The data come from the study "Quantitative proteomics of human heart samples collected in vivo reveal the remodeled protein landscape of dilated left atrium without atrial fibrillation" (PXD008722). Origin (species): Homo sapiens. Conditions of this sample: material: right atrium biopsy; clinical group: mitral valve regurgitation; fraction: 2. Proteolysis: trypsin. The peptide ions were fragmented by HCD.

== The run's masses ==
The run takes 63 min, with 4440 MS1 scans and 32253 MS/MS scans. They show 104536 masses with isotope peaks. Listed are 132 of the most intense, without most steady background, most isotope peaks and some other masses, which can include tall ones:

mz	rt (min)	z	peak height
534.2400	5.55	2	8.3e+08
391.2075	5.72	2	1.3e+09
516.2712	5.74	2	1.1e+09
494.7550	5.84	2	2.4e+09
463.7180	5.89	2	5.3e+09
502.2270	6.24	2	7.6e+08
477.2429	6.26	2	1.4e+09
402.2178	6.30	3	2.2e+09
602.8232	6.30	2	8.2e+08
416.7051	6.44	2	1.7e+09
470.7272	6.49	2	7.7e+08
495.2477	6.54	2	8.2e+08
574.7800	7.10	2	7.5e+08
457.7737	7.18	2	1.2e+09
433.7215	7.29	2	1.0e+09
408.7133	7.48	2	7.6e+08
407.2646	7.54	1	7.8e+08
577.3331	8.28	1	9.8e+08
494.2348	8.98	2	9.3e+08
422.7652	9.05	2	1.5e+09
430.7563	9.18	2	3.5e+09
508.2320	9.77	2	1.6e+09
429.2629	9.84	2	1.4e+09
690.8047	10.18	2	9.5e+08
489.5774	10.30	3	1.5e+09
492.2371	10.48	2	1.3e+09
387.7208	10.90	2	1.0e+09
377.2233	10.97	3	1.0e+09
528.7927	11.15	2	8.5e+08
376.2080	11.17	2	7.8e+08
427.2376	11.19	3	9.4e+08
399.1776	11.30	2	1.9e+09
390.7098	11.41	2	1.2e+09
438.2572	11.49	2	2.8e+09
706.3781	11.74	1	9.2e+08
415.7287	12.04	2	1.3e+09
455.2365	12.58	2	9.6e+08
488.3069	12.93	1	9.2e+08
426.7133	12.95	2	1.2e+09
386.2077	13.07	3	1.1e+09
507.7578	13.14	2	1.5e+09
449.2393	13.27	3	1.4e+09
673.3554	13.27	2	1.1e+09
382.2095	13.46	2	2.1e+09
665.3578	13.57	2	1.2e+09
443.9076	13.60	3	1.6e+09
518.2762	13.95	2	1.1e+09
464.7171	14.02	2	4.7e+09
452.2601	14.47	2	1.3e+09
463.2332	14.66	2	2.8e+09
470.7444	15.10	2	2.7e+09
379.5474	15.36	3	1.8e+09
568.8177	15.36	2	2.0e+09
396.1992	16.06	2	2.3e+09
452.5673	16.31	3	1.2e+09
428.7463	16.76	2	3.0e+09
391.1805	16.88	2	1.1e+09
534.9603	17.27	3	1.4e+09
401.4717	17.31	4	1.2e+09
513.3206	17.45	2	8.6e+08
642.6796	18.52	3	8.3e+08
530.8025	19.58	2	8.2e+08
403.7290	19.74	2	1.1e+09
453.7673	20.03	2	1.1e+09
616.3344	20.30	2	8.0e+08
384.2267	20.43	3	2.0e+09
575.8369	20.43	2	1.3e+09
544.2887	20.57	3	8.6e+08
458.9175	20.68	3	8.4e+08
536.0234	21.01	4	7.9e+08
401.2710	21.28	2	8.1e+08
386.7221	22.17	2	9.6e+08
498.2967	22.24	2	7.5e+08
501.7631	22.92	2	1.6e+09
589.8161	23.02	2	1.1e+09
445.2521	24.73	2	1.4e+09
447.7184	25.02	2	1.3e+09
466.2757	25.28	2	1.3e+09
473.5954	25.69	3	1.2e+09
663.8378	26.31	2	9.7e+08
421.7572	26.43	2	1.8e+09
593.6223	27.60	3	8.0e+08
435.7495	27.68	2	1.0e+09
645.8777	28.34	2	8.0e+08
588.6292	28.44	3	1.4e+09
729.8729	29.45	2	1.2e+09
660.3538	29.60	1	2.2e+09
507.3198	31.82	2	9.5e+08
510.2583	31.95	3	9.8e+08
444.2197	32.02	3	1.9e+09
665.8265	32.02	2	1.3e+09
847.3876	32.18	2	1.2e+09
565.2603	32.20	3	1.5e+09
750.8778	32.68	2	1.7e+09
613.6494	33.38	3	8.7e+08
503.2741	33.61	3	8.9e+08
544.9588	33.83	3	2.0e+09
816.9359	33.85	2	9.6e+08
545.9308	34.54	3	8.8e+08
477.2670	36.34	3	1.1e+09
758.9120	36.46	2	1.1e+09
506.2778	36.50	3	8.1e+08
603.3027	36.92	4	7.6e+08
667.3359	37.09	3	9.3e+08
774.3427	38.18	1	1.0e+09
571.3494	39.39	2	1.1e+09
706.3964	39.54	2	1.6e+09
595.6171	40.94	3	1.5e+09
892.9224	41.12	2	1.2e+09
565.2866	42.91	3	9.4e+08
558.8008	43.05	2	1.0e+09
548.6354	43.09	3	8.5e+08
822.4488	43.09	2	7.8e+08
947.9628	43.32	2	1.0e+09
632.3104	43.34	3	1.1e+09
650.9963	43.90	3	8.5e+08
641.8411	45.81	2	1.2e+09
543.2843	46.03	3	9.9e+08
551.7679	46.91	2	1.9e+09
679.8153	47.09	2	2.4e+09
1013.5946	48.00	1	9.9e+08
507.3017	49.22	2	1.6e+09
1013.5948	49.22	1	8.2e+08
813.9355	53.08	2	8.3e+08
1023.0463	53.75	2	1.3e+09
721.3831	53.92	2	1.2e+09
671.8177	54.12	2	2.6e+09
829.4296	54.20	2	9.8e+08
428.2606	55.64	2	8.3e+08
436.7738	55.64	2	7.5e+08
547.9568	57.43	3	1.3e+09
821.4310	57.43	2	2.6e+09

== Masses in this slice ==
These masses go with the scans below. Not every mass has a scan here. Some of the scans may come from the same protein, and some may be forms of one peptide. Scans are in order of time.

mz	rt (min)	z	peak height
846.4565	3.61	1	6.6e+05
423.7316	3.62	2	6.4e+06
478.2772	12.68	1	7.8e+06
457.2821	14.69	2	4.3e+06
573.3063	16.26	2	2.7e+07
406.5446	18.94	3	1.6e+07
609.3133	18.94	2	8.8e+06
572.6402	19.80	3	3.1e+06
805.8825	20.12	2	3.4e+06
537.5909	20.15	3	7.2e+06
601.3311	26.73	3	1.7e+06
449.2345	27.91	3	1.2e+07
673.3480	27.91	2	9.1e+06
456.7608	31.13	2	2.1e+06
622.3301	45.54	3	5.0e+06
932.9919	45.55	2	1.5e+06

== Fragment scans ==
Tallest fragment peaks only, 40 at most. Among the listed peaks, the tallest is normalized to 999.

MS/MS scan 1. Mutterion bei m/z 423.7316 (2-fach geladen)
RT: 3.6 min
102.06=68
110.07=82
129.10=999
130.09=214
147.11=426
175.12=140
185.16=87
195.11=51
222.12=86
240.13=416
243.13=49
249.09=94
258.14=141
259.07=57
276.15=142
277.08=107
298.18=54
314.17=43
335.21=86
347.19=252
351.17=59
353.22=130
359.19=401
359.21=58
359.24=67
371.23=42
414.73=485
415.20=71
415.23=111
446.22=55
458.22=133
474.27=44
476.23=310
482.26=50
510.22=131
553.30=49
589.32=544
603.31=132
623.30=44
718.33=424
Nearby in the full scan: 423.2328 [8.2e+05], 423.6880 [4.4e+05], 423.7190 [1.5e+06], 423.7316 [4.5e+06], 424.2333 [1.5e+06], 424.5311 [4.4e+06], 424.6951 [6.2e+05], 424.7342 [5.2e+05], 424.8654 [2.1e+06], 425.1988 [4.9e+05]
Ions assigned:
129.10 → y1-H2O
589.32 → y5
414.73 → precursor-H2O++
147.11 → y1
240.13 → b2-H2O
476.23 → y4
347.19 → y3
130.09 → y1-NH3
276.15 → y2
258.14 → b2
458.22 → y4-H2O
353.22 → b3-H2O
102.06 → a1
359.21 → y6++
482.26 → b4-H2O
243.13 → int(IE)
553.30 → b5-H2O
314.17 → int(IEA)
371.23 → b3
Interpretation: EKIEAEK 99%
Further peaks fit a co-eluting peptide: KDEDIAR, 2+, precursor 423.72. Ions: y1 175.12, y3 359.24, y4 474.27, y5 603.31, y6 718.33

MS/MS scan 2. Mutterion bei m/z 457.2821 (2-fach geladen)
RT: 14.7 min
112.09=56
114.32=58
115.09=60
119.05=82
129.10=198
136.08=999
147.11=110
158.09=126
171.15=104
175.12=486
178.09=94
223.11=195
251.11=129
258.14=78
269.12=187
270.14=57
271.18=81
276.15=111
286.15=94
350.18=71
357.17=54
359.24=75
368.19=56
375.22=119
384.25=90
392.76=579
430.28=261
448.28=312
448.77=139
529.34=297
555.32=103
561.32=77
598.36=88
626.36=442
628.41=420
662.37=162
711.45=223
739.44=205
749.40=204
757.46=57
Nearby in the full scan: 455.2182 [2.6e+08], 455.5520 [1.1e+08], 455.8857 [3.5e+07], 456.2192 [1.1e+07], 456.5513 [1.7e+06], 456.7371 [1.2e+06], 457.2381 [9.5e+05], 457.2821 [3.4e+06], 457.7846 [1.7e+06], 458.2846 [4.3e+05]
Ions assigned:
392.76 → y7++
175.12 → y1
626.36 → b6
628.41 → y6
448.28 → precursor-H2O++
529.34 → y5
430.28 → y4
711.45 → a7
739.44 → b7
269.12 → b2-NH3
448.77 → precursor-NH3++
158.09 → y1-NH3
555.32 → b5
286.15 → b2
384.25 → y7-NH3++
598.36 → a6
271.18 → y2-NH3
359.24 → y3
368.19 → b3-NH3
112.09 → Imm-R-NH3
Interpretation: ERVVAALR 99%

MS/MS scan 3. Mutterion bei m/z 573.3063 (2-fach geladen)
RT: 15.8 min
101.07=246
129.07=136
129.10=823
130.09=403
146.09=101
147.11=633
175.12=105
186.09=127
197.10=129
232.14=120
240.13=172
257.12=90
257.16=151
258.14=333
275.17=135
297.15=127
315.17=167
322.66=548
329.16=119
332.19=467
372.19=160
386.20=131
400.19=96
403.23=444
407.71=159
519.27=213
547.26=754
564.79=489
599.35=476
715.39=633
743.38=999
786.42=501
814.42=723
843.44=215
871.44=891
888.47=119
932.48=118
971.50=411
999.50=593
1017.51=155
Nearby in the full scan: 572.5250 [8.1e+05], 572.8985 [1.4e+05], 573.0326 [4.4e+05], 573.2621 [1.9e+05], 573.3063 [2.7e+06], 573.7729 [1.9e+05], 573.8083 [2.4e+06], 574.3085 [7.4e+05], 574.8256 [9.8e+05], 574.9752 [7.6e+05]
Ions assigned:
743.38 → b7
871.44 → b9
129.10 → y1-H2O
547.26 → b5
814.42 → b8
147.11 → y1
715.39 → a7
999.50 → b10
322.66 → b6++
786.42 → a8
564.79 → precursor-NH3++
599.35 → y6
332.19 → y3
403.23 → y4
971.50 → a10
130.09 → y1-NH3
258.14 → y2-NH3
101.07 → Imm-Q
843.44 → a9
519.27 → a5
315.17 → y3-NH3
372.19 → b7++
407.71 → b8++
257.16 → y2-H2O
129.07 → int(AG)
275.17 → y2
386.20 → y4-NH3
197.10 → b2-NH3
186.09 → int(GQ)
329.16 → b3
932.48 → y9
400.19 → b4
257.12 → int(AGQ)
Interpretation: GRDAFPVAGQK 99%

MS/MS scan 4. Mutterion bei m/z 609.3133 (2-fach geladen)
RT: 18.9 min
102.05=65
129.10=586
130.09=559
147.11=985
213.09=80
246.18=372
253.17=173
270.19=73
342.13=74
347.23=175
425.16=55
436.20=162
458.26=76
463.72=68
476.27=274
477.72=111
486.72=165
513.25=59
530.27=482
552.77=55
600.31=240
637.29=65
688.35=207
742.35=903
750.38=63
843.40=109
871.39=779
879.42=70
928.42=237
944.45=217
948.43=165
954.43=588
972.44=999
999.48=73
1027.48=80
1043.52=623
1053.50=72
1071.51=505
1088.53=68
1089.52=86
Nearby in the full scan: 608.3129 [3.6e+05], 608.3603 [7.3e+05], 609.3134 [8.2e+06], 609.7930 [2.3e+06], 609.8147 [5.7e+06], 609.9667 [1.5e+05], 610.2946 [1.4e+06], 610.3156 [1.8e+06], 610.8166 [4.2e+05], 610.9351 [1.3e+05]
Ions assigned:
972.44 → b8
147.11 → y1
742.35 → b6
871.39 → b7
1043.52 → a9
954.43 → b8-H2O
129.10 → y1-H2O
130.09 → y1-NH3
1071.51 → b9
530.27 → b4
246.18 → y2
476.27 → y4
600.31 → precursor-H2O++
944.45 → a8
688.35 → y6
347.23 → y3
253.17 → b2-NH3
948.43 → y8
486.72 → b8++
436.20 → b7++
477.72 → b8-H2O++
843.40 → a7
213.09 → int(PD)
458.26 → y4-H2O
342.13 → int(EPD)
270.19 → b2
1053.50 → b9-H2O
102.05 → Imm-E
513.25 → b4-NH3
552.77 → y9++
Interpretation: IRMEPDETVK 99%

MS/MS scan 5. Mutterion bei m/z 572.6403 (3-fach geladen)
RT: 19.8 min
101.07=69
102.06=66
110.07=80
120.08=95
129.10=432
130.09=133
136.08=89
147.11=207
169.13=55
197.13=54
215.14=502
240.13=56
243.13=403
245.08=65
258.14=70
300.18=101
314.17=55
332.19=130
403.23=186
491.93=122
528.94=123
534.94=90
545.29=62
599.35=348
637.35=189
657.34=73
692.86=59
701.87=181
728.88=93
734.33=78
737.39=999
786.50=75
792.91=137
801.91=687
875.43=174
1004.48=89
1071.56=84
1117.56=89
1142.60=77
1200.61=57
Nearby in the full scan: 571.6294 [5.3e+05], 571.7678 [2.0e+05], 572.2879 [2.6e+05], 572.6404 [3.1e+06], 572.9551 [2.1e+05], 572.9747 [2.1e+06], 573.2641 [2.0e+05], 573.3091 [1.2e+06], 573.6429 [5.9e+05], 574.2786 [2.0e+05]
Relative to scan 3, the neutral mass is about 570.30 Da heavier. Recurring here: scan 3's y1, y3, y4 and y6. Shifted by that mass, divided by the ion's charge: scan 3's b5 to 1117.56 (b10 here), b7++ to 657.34 (b12++ here), b8++ to 692.86 (b13++ here).
Ions assigned:
737.39 → y14++
801.91 → y15++
215.14 → a2
129.10 → y1-H2O
243.13 → b2
599.35 → y6
147.11 → y1
637.35 → y12++
403.23 → y4
701.87 → y13++
792.91 → y15-H2O++
130.09 → y1-NH3
332.19 → y3
491.93 → y14+++
300.18 → y6++
120.08 → Imm-F
728.88 → y14-NH3++
534.94 → y15+++
1117.56 → b10
1071.56 → y10-NH3
657.34 → b12++
258.14 → y2-NH3
101.07 → Imm-Q
102.06 → Imm-E
692.86 → b13++
314.17 → b3
169.13 → int(PV-CO)
197.13 → int(PV)
Interpretation: IEAEKGRDAFPVAGQK 99%

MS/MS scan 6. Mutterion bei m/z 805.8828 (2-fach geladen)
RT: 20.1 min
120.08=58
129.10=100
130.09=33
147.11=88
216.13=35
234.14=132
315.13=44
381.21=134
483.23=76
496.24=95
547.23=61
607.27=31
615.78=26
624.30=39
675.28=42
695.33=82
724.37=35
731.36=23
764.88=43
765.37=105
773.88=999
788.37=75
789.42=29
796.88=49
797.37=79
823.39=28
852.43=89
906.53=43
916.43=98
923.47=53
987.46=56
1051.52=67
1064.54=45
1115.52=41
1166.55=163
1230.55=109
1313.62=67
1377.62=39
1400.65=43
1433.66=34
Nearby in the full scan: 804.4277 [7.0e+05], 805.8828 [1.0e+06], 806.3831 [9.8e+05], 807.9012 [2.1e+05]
Ions assigned:
773.88 → precursor-CH4SO++
1166.55 → b10-CH4SO
381.21 → y3
234.14 → y2
1230.55 → b10
129.10 → y1-H2O
916.43 → b7
496.24 → y4
852.43 → b7-CH4SO
147.11 → y1
695.33 → y6
797.37 → precursor-NH3++
483.23 → b4-CH4SO
788.37 → b6
1313.62 → b11-CH4SO
1051.52 → b9-CH4SO
547.23 → b4
120.08 → Imm-F
987.46 → b8
923.47 → b8-CH4SO
796.88 → precursor-H2O++
1064.54 → y9
315.13 → int(AQD)
1400.65 → b12-CH4SO
675.28 → b5
1115.52 → b9
624.30 → y5
1377.62 → b11
216.13 → y2-H2O
724.37 → b6-CH4SO
130.09 → y1-NH3
607.27 → y5-NH3
823.39 → y7
615.78 → b10++
Interpretation: RM(ox)QDQLQAQDFSK 99%

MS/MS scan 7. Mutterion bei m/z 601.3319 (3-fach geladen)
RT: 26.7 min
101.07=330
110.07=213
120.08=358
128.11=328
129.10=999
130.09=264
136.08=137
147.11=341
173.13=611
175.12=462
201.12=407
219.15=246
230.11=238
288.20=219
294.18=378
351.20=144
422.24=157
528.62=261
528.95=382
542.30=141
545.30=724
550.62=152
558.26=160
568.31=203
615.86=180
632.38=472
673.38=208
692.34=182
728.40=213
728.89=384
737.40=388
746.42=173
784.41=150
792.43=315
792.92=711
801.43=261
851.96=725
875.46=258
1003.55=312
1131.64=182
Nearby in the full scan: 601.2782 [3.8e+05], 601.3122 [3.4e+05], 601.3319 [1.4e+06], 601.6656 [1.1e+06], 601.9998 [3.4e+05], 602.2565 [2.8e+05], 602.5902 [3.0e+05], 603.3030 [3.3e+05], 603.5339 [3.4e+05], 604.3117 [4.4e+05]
Ions assigned:
129.10 → y1-H2O
851.96 → y14++
792.92 → y13-NH3++
173.13 → a2
632.38 → y5
201.12 → b2
737.40 → y12++
728.89 → y12-NH3++
294.18 → y2
120.08 → Imm-F
147.11 → y1
101.07 → Imm-Q
792.43 → y13-H2O++
1003.55 → y8
130.09 → y1-NH3
801.43 → y13++
875.46 → y7
230.11 → int(TQ)
728.40 → y12-H2O++
673.38 → y11++
568.31 → y14+++
1131.64 → y9
615.86 → y10++
746.42 → y6
422.24 → y3
Interpretation: VTQQDVKKENPLQFK 99%

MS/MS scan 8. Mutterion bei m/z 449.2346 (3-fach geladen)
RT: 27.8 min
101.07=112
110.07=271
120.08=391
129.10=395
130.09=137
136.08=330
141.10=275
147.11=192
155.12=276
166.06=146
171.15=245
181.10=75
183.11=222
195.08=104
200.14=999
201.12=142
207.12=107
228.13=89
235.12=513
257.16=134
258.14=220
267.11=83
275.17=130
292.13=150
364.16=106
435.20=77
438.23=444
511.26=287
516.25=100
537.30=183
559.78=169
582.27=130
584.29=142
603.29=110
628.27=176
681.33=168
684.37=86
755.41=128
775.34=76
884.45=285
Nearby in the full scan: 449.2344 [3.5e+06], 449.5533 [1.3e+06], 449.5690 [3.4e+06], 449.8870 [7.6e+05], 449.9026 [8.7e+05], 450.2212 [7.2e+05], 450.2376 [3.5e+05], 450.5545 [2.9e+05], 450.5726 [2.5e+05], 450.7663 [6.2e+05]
Ions assigned:
200.14 → a2
235.12 → int(PH)
438.23 → y3
129.10 → y1-H2O
120.08 → Imm-F
136.08 → Imm-Y
511.26 → y8++
884.45 → y7
110.07 → Imm-H
258.14 → y2-NH3
147.11 → y1
537.30 → y4
559.78 → y9++
681.33 → int(PHEAFV)
292.13 → int(YQ)
130.09 → y1-NH3
257.16 → y2-H2O
582.27 → int(PHEAF)
275.17 → y2
755.41 → y6
101.07 → Imm-Q
207.12 → int(PH-CO)
364.16 → int(PHE)
228.13 → b2
684.37 → y5
267.11 → int(HE)
435.20 → int(PHEA)
Interpretation: NIPHEAFVYQK 99%

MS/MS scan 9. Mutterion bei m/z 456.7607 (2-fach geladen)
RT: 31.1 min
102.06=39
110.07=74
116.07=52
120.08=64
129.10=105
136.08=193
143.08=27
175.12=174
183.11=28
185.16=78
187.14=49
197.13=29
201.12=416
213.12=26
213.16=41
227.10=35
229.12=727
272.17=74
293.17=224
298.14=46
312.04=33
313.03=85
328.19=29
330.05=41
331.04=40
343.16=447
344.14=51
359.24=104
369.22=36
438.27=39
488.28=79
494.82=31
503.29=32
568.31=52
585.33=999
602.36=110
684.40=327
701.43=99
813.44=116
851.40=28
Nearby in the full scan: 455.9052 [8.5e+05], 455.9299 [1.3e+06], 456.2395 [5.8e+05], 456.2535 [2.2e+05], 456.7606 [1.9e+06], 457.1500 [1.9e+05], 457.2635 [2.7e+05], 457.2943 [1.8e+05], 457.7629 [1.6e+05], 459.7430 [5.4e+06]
Ions assigned:
585.33 → y5
229.12 → b2
201.12 → a2
684.40 → y6
293.17 → y5++
175.12 → y1
813.44 → y7
359.24 → y3
488.28 → y4
568.31 → y5-NH3
298.14 → int(PEA)
102.06 → Imm-E
227.10 → int(PE)
328.19 → b3
197.13 → int(VP)
Interpretation: VEVPEALR 99%

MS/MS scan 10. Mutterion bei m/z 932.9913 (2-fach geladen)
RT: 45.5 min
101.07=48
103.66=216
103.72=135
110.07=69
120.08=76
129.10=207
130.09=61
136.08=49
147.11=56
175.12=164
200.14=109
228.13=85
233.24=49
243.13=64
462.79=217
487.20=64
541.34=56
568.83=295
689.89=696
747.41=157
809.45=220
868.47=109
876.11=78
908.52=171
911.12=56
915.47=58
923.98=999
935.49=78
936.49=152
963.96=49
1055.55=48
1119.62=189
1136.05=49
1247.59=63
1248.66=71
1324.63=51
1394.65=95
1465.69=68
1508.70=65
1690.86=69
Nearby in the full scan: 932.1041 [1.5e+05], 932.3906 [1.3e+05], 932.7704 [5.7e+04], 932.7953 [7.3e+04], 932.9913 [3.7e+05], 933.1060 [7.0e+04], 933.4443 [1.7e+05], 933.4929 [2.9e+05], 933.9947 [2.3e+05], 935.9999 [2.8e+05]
Ions assigned:
923.98 → precursor-H2O++
689.89 → y12++
568.83 → y10++
462.79 → y8++
1119.62 → y10-NH3
175.12 → y1
747.41 → y13++
868.47 → y15++
200.14 → int(NL-CO)
228.13 → int(NL)
1248.66 → y11-NH3
1690.86 → b15
487.20 → b4
243.13 → b2
541.34 → y5
1324.63 → b11
Interpretation: ELEDIEPDRNLPVGLR 99%

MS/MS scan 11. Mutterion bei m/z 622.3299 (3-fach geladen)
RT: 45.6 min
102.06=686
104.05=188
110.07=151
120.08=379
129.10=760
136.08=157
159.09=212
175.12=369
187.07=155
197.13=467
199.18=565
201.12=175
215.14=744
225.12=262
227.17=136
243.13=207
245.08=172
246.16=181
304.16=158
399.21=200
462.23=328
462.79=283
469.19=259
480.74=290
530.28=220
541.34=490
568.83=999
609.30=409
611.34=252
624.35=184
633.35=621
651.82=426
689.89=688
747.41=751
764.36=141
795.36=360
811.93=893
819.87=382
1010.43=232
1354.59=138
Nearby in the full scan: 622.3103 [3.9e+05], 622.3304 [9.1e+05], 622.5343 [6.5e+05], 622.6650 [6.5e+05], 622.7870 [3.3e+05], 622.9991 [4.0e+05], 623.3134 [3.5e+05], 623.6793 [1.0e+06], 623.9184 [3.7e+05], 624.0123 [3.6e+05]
The same neutral mass as scan 10, in a different charge state and at about the same time. Recurring here: that scan's b2, y1, y5, y8++, y10++, y12++ and y13++.
Ions assigned:
568.83 → y10++
811.93 → y14++
747.41 → y13++
215.14 → a2
689.89 → y12++
102.06 → a1
633.35 → y11++
541.34 → y5
197.13 → int(PV)
175.12 → y1
462.79 → y8++
225.12 → b2-H2O
469.19 → b4-H2O
243.13 → b2
624.35 → y11-H2O++
245.08 → int(ED)
Interpretation: ELEDIEPDRNLPVGLR 99%

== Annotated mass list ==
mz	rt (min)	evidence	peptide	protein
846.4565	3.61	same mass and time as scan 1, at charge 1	EKIEAEK	RAD23A
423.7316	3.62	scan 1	EKIEAEK	RAD23A
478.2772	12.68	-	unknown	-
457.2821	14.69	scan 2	ERVVAALR	RAD23A
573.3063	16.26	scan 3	GRDAFPVAGQK	RAD23A
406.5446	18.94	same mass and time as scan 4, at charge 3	IRMEPDETVK	RAD23A
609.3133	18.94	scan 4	IRMEPDETVK	RAD23A
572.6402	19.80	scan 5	IEAEKGRDAFPVAGQK	RAD23A
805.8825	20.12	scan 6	RM(ox)QDQLQAQDFSK	EHD3
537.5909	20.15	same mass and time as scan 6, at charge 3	RM(ox)QDQLQAQDFSK	EHD3
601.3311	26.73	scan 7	VTQQDVKKENPLQFK	RDX
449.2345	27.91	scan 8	NIPHEAFVYQK	PANK4
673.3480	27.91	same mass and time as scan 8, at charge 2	NIPHEAFVYQK	PANK4
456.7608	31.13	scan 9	VEVPEALR	LMOD2
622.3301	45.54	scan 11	ELEDIEPDRNLPVGLR	LMOD2
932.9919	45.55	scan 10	ELEDIEPDRNLPVGLR	LMOD2

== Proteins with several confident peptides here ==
- Scans 1, 2, 3, 4 and 5: 5 peptides of UV excision repair protein RAD23 homolog A (RAD23A, P54725). These scans cover residues 17-26, 30-47 and 178-185 of its 363 residues.
- Scans 9, 10 and 11: 2 peptides of Leiomodin-2 (LMOD2, Q6P5Q4). These scans cover residues 36-51 and 540-547 of its 547 residues.